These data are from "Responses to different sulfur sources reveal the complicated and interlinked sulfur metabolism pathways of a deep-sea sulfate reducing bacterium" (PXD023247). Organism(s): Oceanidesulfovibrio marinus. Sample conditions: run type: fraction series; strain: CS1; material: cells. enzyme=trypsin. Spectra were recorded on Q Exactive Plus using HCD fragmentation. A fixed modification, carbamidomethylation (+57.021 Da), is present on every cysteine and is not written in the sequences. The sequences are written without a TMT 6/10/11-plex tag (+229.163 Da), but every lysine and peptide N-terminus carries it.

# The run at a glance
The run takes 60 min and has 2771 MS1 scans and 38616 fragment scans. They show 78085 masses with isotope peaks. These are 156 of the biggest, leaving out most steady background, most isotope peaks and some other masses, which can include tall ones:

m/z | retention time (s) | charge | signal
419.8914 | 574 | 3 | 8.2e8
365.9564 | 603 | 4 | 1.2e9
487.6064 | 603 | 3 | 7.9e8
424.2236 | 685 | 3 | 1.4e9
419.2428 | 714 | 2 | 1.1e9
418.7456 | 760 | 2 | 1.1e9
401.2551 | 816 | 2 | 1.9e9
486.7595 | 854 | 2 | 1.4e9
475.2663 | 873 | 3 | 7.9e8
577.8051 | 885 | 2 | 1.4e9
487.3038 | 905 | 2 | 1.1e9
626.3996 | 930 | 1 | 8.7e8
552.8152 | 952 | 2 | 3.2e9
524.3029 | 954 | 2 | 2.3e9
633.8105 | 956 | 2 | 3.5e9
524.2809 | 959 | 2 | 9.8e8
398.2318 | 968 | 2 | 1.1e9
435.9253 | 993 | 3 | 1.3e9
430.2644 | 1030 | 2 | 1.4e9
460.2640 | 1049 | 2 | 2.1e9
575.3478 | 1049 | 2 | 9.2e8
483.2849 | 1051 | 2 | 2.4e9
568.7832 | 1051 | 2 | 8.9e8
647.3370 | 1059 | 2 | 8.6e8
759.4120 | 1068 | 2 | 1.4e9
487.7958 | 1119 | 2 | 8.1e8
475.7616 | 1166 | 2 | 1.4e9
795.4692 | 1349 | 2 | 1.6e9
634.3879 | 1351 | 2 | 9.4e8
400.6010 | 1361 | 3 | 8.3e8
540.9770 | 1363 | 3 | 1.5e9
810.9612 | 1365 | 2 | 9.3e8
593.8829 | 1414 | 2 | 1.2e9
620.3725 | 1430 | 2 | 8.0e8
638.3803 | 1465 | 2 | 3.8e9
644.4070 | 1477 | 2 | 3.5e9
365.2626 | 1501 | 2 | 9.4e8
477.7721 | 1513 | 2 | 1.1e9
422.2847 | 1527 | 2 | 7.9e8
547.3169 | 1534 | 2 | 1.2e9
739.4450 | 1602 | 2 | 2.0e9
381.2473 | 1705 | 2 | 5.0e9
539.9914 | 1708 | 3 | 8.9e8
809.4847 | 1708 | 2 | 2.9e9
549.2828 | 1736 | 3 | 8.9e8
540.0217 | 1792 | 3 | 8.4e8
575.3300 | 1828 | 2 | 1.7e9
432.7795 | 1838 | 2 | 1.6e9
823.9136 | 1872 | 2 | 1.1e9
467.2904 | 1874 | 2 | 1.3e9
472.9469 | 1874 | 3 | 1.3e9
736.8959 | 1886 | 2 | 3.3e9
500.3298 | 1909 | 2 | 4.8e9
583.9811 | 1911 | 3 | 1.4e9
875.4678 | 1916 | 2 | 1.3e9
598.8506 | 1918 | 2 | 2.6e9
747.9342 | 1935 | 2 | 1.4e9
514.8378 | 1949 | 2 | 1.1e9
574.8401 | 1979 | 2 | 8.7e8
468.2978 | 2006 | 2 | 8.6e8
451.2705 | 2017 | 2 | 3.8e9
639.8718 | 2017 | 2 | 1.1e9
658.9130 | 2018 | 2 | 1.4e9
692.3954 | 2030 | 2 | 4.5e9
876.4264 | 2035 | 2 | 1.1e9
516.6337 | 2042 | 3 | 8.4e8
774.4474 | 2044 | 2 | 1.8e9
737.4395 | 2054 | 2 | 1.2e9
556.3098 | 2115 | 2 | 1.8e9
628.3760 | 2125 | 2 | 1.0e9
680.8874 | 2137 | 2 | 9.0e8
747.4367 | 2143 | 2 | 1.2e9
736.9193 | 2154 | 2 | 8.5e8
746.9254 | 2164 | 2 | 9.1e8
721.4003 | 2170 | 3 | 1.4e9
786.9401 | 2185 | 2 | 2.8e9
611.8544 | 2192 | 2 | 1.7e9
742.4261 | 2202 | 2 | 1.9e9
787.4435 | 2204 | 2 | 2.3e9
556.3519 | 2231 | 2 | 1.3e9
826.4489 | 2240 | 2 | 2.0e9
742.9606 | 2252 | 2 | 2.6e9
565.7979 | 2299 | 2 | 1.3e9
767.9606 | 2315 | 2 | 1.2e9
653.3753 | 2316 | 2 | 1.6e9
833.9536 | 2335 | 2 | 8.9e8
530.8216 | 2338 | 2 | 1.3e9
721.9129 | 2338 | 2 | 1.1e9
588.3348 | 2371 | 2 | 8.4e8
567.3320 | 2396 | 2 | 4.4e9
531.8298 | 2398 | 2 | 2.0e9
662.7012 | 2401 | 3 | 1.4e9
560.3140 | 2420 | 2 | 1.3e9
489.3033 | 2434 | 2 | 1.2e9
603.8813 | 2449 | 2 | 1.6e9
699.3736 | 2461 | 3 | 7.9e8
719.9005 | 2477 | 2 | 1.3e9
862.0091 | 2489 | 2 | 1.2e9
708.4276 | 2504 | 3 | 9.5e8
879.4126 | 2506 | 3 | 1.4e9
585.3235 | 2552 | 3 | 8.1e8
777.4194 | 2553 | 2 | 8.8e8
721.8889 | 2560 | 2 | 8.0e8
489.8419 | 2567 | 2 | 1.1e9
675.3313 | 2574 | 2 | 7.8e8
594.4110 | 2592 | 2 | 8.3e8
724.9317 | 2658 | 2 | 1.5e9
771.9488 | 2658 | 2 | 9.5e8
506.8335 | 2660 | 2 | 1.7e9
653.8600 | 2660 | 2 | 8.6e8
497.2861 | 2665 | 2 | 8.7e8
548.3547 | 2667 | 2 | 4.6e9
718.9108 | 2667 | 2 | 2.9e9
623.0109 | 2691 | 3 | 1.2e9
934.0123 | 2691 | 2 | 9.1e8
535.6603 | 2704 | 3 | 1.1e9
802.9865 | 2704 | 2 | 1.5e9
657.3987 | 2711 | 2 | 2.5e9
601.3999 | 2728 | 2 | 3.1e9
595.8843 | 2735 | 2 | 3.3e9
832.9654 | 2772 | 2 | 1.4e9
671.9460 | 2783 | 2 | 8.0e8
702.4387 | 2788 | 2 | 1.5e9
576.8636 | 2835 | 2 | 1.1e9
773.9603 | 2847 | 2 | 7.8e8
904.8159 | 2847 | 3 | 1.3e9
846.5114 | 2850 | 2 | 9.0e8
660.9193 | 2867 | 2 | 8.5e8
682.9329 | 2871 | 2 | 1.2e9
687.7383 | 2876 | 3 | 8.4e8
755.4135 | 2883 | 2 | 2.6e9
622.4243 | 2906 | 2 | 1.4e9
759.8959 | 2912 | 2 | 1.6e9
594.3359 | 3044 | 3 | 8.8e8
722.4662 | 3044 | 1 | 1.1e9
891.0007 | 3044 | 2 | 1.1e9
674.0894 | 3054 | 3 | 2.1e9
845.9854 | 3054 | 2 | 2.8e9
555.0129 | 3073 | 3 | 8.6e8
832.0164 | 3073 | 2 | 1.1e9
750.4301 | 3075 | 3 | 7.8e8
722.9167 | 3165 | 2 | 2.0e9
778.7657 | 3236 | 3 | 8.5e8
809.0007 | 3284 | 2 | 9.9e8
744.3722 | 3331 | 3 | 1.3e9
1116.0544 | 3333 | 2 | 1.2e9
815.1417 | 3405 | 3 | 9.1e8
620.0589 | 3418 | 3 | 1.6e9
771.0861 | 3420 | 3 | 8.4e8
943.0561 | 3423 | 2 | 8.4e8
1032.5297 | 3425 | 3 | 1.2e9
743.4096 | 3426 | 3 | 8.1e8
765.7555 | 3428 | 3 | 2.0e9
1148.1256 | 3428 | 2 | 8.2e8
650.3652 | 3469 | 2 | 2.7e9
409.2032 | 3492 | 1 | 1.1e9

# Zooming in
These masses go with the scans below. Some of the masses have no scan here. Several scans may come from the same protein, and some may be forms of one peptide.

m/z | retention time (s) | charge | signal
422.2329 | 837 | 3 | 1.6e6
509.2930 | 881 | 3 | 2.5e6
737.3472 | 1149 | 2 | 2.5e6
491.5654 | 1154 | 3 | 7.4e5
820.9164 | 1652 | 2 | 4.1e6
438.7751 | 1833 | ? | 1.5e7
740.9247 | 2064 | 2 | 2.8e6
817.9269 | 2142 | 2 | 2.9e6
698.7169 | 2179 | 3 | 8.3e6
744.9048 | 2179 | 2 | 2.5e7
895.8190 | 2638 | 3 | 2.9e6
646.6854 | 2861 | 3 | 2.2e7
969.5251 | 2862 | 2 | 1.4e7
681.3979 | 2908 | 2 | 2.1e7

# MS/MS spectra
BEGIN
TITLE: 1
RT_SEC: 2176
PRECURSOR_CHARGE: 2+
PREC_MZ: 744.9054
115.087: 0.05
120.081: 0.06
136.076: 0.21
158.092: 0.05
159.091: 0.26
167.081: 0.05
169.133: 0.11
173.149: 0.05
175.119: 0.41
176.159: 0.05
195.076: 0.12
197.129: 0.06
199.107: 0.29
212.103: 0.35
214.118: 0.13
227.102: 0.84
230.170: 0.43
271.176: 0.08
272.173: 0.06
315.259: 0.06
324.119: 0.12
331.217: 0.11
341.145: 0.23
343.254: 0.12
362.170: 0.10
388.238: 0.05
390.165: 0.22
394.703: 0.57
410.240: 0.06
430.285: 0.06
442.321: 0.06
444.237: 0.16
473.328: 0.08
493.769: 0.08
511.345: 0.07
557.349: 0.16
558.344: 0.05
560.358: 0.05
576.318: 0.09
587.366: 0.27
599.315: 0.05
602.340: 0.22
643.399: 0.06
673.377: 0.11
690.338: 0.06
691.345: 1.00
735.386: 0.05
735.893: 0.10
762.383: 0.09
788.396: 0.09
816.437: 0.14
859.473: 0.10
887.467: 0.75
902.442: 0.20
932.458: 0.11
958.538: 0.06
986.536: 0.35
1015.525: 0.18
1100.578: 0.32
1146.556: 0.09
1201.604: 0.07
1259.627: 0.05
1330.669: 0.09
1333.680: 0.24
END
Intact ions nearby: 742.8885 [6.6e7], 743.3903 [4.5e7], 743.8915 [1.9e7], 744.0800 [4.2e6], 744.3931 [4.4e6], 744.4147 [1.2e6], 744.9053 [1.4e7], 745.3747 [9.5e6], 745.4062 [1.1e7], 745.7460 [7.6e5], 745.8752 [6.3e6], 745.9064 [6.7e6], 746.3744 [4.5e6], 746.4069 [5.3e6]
Fragment ions: cleaved tag at 230.170, y1 at 175.119, y4 at 587.366, imm. W at 159.091, b6 at 902.442, b7 at 1015.525, y6 at 816.437, b1 at 331.217, b4 at 673.377, precursor-H2O^2 at 735.893, y2-NH3 at 271.176, b8 at 1201.604, b2 at 430.285, b3 at 558.344, y1-NH3 at 158.092
Best match: TVQDNDLWLR
Confidence: near certain, 99%

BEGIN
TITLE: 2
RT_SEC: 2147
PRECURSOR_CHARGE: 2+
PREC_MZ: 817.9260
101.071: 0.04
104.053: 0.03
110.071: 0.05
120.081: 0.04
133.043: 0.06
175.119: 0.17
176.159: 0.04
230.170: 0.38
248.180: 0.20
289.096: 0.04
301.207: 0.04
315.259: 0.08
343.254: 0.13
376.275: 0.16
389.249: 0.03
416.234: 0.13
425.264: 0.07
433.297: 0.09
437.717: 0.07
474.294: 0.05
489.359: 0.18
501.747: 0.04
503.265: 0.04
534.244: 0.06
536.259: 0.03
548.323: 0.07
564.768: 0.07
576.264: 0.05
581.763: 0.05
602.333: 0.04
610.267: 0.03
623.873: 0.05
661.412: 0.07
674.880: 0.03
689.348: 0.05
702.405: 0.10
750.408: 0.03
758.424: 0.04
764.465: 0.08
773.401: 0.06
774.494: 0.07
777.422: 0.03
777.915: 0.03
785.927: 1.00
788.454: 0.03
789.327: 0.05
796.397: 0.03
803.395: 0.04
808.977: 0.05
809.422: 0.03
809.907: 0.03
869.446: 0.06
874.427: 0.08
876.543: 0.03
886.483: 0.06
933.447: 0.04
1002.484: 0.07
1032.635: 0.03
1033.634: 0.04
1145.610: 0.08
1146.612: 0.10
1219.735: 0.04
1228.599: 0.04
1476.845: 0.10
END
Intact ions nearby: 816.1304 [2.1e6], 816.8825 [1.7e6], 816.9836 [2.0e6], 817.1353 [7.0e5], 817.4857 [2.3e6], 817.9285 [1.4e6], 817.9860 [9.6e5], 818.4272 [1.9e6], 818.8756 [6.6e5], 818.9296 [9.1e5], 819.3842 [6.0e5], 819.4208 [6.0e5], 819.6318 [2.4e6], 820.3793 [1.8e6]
Fragment ions: precursor-CH4SO^2 at 785.927, cleaved tag at 230.170, y1 at 175.119, b1 at 343.254, b4 at 702.405, a1 at 315.259, y8-CH4SO at 869.446, b2 at 474.294, b9-H2O at 1228.599, y8 at 933.447, y3 at 389.249, imm. M at 104.053
Best match: IMLDNM[+15.9949]GPETIR
Confidence: very likely, 90%

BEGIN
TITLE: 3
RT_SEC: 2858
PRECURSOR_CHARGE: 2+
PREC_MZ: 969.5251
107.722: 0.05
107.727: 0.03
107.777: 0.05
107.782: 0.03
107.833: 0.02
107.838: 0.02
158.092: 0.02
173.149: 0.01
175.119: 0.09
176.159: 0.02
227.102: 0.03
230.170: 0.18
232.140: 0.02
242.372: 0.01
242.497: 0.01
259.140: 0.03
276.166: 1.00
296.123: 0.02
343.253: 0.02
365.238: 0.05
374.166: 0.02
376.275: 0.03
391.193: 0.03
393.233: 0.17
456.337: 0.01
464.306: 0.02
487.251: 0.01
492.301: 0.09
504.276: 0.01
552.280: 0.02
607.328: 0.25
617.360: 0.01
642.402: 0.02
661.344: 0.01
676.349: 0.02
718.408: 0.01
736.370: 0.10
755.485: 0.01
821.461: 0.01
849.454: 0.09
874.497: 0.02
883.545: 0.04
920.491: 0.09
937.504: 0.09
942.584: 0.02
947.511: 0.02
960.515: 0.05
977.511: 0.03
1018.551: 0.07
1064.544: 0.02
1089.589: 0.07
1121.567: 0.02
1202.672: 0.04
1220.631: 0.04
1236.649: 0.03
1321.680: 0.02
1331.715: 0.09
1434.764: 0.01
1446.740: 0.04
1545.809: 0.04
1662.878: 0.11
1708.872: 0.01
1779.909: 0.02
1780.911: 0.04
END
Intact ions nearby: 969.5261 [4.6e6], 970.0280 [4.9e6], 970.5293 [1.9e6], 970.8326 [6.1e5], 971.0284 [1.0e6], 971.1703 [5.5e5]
Fragment ions: y2 at 276.166, b3 at 607.328, cleaved tag at 230.170, b1 at 393.233, b14 at 1662.878, b4 at 736.370, y1 at 175.119, b5 at 849.454, b2 at 492.301, y13 at 1331.715, b6 at 920.491, y10 at 1018.551, y11 at 1089.589, precursor-H2O^2 at 960.515, a1 at 365.238, y12 at 1202.672, b10 at 1220.631, y14 at 1446.740, y15 at 1545.809, y2-NH3 at 259.140, y3 at 391.193, b7 at 977.511, b8 at 1064.544, b9 at 1121.567, a2 at 464.306, y8 at 874.497, y3-NH3 at 374.166, b11 at 1321.680, y1-NH3 at 158.092, y6 at 718.408, y4-NH3 at 487.251, a5 at 821.461, y4 at 504.276, y5 at 617.360, b12 at 1434.764
Best match: YVDELAGSGVTLLDTR
Confidence: near certain, 99%

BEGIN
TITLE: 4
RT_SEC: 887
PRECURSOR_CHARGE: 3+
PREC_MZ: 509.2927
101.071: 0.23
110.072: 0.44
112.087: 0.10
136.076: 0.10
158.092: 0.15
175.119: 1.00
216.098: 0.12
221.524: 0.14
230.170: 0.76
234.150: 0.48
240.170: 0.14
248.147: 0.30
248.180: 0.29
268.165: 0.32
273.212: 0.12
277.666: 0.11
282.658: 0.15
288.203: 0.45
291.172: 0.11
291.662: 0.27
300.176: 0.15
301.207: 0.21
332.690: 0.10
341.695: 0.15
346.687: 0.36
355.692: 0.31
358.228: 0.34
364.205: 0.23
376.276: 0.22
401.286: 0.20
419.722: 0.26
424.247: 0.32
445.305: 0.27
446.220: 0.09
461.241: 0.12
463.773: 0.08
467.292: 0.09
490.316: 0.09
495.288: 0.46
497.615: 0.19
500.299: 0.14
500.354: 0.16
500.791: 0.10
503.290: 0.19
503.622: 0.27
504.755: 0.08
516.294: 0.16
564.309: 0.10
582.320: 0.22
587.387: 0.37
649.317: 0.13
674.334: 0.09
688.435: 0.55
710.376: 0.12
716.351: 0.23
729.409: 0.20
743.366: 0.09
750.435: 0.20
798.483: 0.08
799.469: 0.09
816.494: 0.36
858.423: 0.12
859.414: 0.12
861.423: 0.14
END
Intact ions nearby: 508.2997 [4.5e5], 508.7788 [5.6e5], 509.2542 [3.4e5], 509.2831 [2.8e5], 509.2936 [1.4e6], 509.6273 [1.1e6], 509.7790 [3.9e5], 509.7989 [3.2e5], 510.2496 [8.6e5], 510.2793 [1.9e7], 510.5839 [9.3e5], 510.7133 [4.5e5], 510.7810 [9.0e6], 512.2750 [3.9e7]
Fragment ions: y1 at 175.119, cleaved tag at 230.170, y6 at 688.435, b2 at 495.288, y2 at 288.203, imm. H at 110.072, y5 at 587.387, y7 at 816.494, b4-H2O^2 at 346.687, b1 at 358.228, b4^2 at 355.692, b2^2 at 248.147, precursor-NH3^3 at 503.622, b3^2 at 291.662, b5^2 at 419.722, imm. Q at 101.071, b3 at 582.320, y3 at 401.286, precursor-H2O^3 at 503.290, y9^2 at 516.294, y4 at 500.354, b3-H2O^2 at 282.658, y1-NH3 at 158.092, b4 at 710.376, internal SQ at 216.098, b6-H2O^2 at 461.241, b3-H2O at 564.309, imm. R-NH3 at 112.087, a2 at 467.292, y7-NH3 at 799.469, y8-H2O^2 at 463.773, y7-H2O at 798.483, b7-H2O^2 at 504.755
Best match: QHSQQTSVLIR
Confidence: near certain, 99%

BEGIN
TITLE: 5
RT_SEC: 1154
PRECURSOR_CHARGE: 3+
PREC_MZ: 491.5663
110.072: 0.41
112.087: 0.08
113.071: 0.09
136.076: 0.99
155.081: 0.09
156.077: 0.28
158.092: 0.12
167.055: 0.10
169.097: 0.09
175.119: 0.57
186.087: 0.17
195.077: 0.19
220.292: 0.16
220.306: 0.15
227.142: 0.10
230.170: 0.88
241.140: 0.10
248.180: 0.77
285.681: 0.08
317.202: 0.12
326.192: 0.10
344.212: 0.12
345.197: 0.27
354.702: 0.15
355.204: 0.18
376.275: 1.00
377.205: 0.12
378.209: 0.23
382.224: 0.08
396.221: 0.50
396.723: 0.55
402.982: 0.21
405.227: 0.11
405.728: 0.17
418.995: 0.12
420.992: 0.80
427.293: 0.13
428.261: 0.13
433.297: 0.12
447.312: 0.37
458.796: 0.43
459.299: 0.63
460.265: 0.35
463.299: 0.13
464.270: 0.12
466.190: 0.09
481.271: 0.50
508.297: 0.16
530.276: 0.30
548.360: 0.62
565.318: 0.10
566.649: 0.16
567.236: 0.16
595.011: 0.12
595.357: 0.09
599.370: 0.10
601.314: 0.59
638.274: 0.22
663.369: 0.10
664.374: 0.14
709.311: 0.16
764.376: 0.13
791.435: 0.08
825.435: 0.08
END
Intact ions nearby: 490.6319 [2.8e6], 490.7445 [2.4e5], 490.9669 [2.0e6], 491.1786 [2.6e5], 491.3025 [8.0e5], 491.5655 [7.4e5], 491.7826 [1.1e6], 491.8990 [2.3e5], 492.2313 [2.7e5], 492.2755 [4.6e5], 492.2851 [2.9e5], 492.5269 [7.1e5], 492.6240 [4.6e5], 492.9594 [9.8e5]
Fragment ions: imm. Y at 136.076, cleaved tag at 230.170, b5 at 601.314, y1 at 175.119, b4 at 530.276, y5 at 638.274, y4 at 567.236, y6 at 709.311, b6 at 764.376, y1-NH3 at 158.092, y3 at 466.190, imm. R-NH3 at 112.087
Best match: GDGAAYAATMCR
Confidence: near certain, 98%

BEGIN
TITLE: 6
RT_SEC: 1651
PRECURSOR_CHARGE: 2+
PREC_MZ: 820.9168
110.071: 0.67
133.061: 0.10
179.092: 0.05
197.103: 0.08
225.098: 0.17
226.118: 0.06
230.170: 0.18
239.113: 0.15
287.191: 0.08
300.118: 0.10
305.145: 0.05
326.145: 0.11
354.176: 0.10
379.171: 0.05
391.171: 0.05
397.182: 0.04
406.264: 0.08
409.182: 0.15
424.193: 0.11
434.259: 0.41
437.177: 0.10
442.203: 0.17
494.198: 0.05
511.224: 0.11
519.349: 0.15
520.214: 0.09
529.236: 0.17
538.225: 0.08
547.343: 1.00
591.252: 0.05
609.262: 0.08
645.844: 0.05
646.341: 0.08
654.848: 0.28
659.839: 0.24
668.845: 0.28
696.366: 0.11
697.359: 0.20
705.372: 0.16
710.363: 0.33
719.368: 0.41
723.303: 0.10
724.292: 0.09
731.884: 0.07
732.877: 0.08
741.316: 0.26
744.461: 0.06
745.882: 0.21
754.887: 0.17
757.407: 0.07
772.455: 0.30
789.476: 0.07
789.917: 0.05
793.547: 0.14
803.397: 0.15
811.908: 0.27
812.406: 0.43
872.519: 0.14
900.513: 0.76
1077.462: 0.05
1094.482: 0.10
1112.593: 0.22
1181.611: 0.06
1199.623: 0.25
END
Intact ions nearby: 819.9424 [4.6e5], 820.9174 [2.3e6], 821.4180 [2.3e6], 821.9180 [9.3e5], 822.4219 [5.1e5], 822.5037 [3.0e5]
Fragment ions: b3 at 547.343, b6 at 900.513, imm. H at 110.071, precursor-NH3^2 at 812.406, b2 at 434.259, b11^2 at 719.368, b11-H2O^2 at 710.363, b5 at 772.455, b10^2 at 668.845, precursor-H2O^2 at 811.908, y7 at 741.316, b9 at 1199.623, b10-H2O^2 at 659.839, b8 at 1112.593, b12-H2O^2 at 745.882, cleaved tag at 230.170, internal SH at 225.098, y5 at 529.236, y4 at 442.203, b12^2 at 754.887, a3 at 519.349, internal HT at 239.113, a6 at 872.519, y5-H2O at 511.224, internal SHT at 326.145, y4-H2O at 424.193, y7-H2O at 723.303, internal PDS at 300.118, internal PQQ at 354.176, internal PDSH at 437.177, y1 at 133.061, y10 at 1094.482, y7-NH3 at 724.292, b1 at 287.191, internal PDSHT at 538.225, internal SH-CO at 197.103, a2 at 406.264, internal PDSHTA at 609.262, b9-H2O at 1181.611, a5 at 744.461, internal PQ at 226.118, y10-NH3 at 1077.462, y3 at 305.145, internal SHTA at 397.182
Best match: GFLPQQPDSHTAN
Confidence: near certain, 99%

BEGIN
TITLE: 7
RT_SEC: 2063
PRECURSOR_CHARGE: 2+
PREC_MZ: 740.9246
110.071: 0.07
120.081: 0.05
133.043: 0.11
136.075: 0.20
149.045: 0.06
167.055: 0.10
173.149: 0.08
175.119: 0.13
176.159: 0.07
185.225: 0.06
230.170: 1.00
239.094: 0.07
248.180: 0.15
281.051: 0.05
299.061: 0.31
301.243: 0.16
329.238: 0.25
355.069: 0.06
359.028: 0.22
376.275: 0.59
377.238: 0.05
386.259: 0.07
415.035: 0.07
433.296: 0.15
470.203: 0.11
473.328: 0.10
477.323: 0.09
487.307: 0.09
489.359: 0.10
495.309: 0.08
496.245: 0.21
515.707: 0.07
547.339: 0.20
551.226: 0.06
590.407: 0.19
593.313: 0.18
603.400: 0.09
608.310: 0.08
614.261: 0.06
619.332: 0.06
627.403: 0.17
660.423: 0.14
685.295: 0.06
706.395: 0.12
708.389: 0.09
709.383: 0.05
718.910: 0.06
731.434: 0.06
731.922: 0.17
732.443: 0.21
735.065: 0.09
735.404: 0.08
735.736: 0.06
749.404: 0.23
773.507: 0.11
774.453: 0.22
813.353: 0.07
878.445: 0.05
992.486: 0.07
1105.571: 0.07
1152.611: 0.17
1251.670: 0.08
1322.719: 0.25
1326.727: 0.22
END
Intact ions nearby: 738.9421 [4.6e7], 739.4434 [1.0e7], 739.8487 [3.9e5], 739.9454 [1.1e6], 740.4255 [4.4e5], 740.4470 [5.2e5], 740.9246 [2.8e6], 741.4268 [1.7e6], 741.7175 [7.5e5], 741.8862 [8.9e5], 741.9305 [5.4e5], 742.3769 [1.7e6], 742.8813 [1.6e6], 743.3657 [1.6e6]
Fragment ions: cleaved tag at 230.170, y1 at 376.275, b1 at 329.238, b5 at 749.404, y4 at 732.443, precursor-H2O^2 at 731.922, y8 at 1152.611, a1 at 301.243, y2 at 489.359, y3 at 603.400, b3 at 487.307, b7 at 992.486, b2 at 386.259, b8 at 1105.571, imm. F at 120.081, b6 at 878.445
Best match: VGTFDENLK
Confidence: near certain, 99%

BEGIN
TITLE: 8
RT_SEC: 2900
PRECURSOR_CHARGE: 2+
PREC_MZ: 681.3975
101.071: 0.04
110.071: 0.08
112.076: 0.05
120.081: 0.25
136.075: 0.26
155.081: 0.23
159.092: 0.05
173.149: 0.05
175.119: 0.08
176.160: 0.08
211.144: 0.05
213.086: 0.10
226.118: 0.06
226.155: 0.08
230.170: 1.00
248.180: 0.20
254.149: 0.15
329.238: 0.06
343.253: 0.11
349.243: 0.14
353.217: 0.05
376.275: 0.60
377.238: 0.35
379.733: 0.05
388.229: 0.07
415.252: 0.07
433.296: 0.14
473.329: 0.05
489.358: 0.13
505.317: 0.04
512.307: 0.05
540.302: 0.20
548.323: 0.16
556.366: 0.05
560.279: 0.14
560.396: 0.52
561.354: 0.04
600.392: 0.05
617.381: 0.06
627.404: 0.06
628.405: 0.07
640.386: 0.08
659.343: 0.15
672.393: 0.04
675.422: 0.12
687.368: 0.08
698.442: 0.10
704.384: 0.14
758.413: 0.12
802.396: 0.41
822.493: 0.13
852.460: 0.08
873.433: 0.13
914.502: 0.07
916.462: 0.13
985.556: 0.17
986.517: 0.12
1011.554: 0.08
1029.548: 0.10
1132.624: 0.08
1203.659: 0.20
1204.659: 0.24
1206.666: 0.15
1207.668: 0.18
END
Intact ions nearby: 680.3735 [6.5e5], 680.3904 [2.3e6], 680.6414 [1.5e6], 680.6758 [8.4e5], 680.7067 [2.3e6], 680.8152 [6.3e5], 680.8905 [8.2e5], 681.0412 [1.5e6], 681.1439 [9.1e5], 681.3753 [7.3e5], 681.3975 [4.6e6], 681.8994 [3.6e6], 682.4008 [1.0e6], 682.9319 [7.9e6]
Fragment ions: cleaved tag at 230.170, y1 at 376.275, y3 at 560.396, b4 at 802.396, b1 at 377.238, imm. Y at 136.075, imm. F at 120.081, b2 at 540.302, y6 at 985.556, a1 at 349.243, y2 at 489.358, y5 at 822.493, b5 at 873.433, b6 at 986.517, y4 at 675.422, b3 at 687.368, a2 at 512.307, precursor-H2O^2 at 672.393
Best match: FYFDAIK
Confidence: near certain, 99%

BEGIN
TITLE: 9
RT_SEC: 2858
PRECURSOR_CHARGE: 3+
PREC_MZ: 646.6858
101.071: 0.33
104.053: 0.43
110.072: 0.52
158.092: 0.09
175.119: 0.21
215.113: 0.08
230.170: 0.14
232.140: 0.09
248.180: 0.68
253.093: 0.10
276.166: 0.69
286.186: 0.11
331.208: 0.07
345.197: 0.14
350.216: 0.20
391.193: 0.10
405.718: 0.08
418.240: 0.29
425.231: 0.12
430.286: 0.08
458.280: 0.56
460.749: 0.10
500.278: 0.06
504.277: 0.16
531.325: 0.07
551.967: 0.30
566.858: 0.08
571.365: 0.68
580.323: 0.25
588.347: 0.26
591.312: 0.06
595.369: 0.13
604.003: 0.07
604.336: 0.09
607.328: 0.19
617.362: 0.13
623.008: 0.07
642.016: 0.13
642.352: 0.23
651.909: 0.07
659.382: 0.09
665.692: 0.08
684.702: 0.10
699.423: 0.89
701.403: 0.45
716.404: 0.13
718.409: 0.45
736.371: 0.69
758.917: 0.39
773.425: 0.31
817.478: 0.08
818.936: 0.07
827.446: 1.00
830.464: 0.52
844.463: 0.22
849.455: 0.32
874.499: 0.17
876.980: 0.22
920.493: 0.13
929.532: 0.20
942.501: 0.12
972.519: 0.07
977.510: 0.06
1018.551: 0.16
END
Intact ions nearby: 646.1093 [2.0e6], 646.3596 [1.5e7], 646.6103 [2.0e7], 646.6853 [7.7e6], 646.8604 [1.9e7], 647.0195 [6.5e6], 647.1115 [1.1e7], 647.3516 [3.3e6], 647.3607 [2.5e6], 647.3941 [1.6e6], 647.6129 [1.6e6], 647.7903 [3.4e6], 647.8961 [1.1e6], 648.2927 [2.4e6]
The same neutral mass as scan 3, at another charge and at about the same time. The peaks in common include that scan's y1, y2, y3, y4, y5, y6, y8 and y10.
Fragment ions: b4 at 736.371, y2 at 276.166, y6 at 718.409, b5 at 849.455, y1 at 175.119, b3 at 607.328, y8 at 874.499, y10 at 1018.551, y4 at 504.277, cleaved tag at 230.170, y5 at 617.362, b6 at 920.493, y3 at 391.193, y1-NH3 at 158.092, y7 at 817.478, b7 at 977.510
Best match: YVDELAGSGVTLLDTR
Confidence: near certain, 99%

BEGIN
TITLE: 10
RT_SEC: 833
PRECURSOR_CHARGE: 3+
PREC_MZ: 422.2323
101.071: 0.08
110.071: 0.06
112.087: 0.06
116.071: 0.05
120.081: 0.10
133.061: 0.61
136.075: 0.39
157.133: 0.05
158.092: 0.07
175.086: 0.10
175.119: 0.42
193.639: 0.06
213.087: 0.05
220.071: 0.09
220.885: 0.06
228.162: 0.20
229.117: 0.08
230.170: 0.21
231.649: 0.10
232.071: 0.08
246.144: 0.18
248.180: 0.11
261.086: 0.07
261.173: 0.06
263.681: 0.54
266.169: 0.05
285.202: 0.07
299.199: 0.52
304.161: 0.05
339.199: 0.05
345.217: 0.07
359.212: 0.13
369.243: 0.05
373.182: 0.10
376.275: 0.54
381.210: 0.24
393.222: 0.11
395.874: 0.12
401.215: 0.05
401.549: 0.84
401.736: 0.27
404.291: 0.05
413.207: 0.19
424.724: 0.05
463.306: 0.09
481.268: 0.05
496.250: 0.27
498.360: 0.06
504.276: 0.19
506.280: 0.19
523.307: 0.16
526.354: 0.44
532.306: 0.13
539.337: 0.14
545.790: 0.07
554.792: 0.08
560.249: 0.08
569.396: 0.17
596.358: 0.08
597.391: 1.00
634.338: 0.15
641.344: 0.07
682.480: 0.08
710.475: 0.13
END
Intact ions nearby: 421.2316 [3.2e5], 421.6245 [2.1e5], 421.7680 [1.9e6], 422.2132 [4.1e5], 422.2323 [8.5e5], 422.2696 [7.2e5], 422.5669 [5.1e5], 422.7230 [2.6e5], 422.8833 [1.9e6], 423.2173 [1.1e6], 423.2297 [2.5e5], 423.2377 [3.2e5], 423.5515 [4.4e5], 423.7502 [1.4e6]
Fragment ions: y1 at 175.119, imm. Y at 136.075, b4^2 at 381.210, cleaved tag at 230.170, y4 at 504.276, b2-NH3 at 532.306, y1-NH3 at 158.092, b7^2 at 545.790, imm. R-NH3 at 112.087, b1^2 at 193.639, b5^2 at 424.724, y2 at 304.161, b6^2 at 481.268
Best match: RYPDSLER
Confidence: near certain, 98%

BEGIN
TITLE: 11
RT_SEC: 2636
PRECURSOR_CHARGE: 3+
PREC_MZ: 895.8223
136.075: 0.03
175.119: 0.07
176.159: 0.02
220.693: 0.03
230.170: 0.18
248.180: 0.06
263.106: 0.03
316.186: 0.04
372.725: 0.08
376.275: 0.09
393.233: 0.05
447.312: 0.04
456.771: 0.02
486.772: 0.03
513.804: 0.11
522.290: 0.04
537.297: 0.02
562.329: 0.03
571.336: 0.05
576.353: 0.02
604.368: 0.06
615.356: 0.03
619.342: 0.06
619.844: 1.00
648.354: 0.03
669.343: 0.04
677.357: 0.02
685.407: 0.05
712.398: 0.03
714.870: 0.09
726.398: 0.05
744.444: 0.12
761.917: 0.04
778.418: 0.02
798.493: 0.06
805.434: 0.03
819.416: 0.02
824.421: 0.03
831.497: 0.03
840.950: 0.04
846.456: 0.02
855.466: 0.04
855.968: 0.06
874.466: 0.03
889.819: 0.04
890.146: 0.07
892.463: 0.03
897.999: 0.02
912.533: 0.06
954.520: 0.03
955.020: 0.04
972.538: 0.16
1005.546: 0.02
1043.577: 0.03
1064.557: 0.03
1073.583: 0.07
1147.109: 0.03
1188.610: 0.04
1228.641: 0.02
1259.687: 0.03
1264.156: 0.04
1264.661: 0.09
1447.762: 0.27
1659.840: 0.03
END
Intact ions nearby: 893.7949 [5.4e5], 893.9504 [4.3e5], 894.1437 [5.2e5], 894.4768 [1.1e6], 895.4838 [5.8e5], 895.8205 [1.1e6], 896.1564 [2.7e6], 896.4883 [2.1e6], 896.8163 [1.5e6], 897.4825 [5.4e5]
Fragment ions: b6^2 at 619.844, y15 at 1447.762, cleaved tag at 230.170, b4^2 at 513.804, precursor-NH3^3 at 890.146, y19^2 at 1073.583, y1 at 175.119, b1 at 393.233, b9^2 at 726.398, b10^2 at 761.917, b3 at 669.343, b12^2 at 840.950, precursor-H2O^3 at 889.819, b2-H2O at 522.290, b14^2+i at 955.020, y17 at 1659.840, y8 at 892.463, b16^2 at 1064.557, imm. Y at 136.075, b11^2 at 805.434, y20^2 at 1147.109, y6 at 615.356, b14^2 at 954.520, b5^2 at 562.329, b7^2 at 648.354, y7 at 778.418, y9 at 1005.546
Best match: YFEKPN[+0.9840]GGVASALNYGIAQAR
Confidence: near certain, 99%

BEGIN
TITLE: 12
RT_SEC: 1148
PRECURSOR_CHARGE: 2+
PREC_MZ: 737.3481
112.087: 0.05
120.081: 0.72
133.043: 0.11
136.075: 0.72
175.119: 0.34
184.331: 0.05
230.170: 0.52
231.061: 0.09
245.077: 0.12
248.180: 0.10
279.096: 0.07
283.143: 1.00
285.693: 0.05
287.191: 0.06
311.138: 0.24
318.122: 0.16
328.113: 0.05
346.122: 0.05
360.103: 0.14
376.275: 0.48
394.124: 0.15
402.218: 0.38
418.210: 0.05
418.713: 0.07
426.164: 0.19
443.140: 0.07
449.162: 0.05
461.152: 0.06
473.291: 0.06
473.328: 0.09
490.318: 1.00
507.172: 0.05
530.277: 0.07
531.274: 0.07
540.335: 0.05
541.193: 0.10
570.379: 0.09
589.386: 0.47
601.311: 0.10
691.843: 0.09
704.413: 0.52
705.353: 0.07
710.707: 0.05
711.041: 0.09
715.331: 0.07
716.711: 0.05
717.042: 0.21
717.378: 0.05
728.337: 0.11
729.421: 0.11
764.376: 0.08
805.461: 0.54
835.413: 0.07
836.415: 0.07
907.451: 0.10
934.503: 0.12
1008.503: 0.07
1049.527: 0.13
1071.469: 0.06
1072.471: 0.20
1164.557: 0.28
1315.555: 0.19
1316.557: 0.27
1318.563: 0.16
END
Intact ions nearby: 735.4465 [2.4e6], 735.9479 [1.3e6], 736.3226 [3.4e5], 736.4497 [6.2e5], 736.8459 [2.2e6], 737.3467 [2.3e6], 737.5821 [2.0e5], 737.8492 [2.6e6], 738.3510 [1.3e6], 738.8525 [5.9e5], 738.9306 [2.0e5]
Fragment ions: imm. Y at 136.075, cleaved tag at 230.170, b2 at 402.218, y1 at 175.119, y10+i at 1072.471, y2-NH3 at 318.122, precursor-NH3^2 at 728.337, imm. C(cam) at 133.043, b5 at 601.311, b6 at 764.376, b7+i at 836.415, b4 at 530.277, b7 at 835.413, b1 at 287.191, y10 at 1071.469, y3-NH3 at 449.162, imm. R-NH3 at 112.087
Best match: GDGAAYAATMCR isolated at M+1
Confidence: very likely, 90%

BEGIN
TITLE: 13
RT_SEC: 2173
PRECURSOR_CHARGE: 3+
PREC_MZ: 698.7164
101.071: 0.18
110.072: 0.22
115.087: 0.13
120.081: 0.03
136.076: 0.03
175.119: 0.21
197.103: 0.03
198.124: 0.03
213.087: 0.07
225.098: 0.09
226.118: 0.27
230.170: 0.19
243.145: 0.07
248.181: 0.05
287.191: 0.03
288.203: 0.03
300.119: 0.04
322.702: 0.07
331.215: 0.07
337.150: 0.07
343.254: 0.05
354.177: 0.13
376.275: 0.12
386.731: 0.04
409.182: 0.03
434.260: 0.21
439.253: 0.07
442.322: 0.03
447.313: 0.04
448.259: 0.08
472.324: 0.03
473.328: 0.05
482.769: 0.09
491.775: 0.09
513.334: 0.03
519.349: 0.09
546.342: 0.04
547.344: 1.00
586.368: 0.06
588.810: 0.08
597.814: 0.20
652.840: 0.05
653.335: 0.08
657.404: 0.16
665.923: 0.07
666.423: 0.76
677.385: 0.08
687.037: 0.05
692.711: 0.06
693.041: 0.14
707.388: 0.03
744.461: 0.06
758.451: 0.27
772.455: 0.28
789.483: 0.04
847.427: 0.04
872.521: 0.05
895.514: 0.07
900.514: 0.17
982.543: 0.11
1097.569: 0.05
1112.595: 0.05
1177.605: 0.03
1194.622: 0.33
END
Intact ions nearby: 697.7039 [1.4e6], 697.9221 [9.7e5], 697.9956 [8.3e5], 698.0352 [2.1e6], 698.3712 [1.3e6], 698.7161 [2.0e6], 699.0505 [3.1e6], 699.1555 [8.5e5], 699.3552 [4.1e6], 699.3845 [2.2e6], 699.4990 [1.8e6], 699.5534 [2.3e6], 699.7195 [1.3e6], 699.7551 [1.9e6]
Compared with scan 6, this peptide measures about 453.31 Da heavier. Shared peaks include scan 6's b1, b2, b3, b5, b6 and b8. Shifted by that mass: scan 6's y1 to 586.368 (y5 here), y3 to 758.451 (y7 here), y4 to 895.514 (y8 here), y5 to 982.543 (y9 here), y7 to 1194.622 (y11 here).
Fragment ions: b3 at 547.344, y11 at 1194.622, b5 at 772.455, y7 at 758.451, internal PQ at 226.118, imm. H at 110.072, y1 at 175.119, b2 at 434.260, y11^2 at 597.814, cleaved tag at 230.170, imm. Q at 101.071, b6 at 900.514, y6 at 657.404, precursor-NH3^3 at 693.041, internal PQQ at 354.177, y9 at 982.543, y9^2 at 491.775, internal SH at 225.098, y9-H2O^2 at 482.769, a3 at 519.349, y11-H2O^2 at 588.810, y12-NH3^2 at 653.335, y8^2 at 448.259, y8 at 895.514, y8-H2O^2 at 439.253, internal PD at 213.087, y5 at 586.368, precursor-H2O^3 at 692.711, a5 at 744.461, y10 at 1097.569, a6 at 872.521, b8 at 1112.595, y12-H2O^2 at 652.840, internal PDS at 300.119, b14^2 at 847.427, imm. F at 120.081, internal SH-CO at 197.103, y2 at 288.203, y4 at 472.324, b1 at 287.191, y11-NH3 at 1177.605, internal PQ-CO at 198.124
Best match: GFLPQQPDSHTANALLR
Confidence: near certain, 99%

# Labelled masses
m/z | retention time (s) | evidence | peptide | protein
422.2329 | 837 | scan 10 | RYPDSLER | SagB/ThcOx family dehydrogenase (A0ABX6NFF8)
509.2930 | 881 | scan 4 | QHSQQTSVLIR | Glycosyltransferase (A0ABX6NAL0)
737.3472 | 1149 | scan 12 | GDGAAYAATMCR isolated at M+1 | SagB/ThcOx family dehydrogenase (A0ABX6NFF8)
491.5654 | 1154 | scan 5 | GDGAAYAATMCR | SagB/ThcOx family dehydrogenase (A0ABX6NFF8)
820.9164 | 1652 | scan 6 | GFLPQQPDSHTAN | SagB/ThcOx family dehydrogenase (A0ABX6NFF8)
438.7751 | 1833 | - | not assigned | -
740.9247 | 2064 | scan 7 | VGTFDENLK | Glycosyltransferase (A0ABX6NAL0)
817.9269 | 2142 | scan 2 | IMLDNM[+15.9949]GPETIR | nadC
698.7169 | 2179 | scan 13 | GFLPQQPDSHTANALLR | SagB/ThcOx family dehydrogenase (A0ABX6NFF8)
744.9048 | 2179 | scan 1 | TVQDNDLWLR | Glycosyltransferase (A0ABX6NAL0)
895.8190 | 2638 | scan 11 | YFEKPN[+0.9840]GGVASALNYGIAQAR | Glycosyltransferase (A0ABX6NAL0)
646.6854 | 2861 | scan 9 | YVDELAGSGVTLLDTR | nadC
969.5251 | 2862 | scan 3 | YVDELAGSGVTLLDTR | nadC
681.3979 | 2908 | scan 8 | FYFDAIK | Glycosyltransferase (A0ABX6NAL0)

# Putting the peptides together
- Scans 1, 4, 7, 8 and 11: 5 peptides of Glycosyltransferase (E8L03_01200, A0ABX6NAL0). These scans cover residues 114-134, 220-238, 258-268 and 278-284 of its 326 residues.
- Scans 2, 3 and 9: 2 peptides of nicotinate-nucleotide diphosphorylase (carboxylating) (nadC, A0ABX6ND01). These scans cover residues 134-149 and 230-241 of its 297 residues.
- Scans 5, 6, 10, 12 and 13: 4 peptides of SagB/ThcOx family dehydrogenase (E8L03_08870, A0ABX6NFF8). These scans cover residues 33-40, 140-151 and 341-357 of its 519 residues.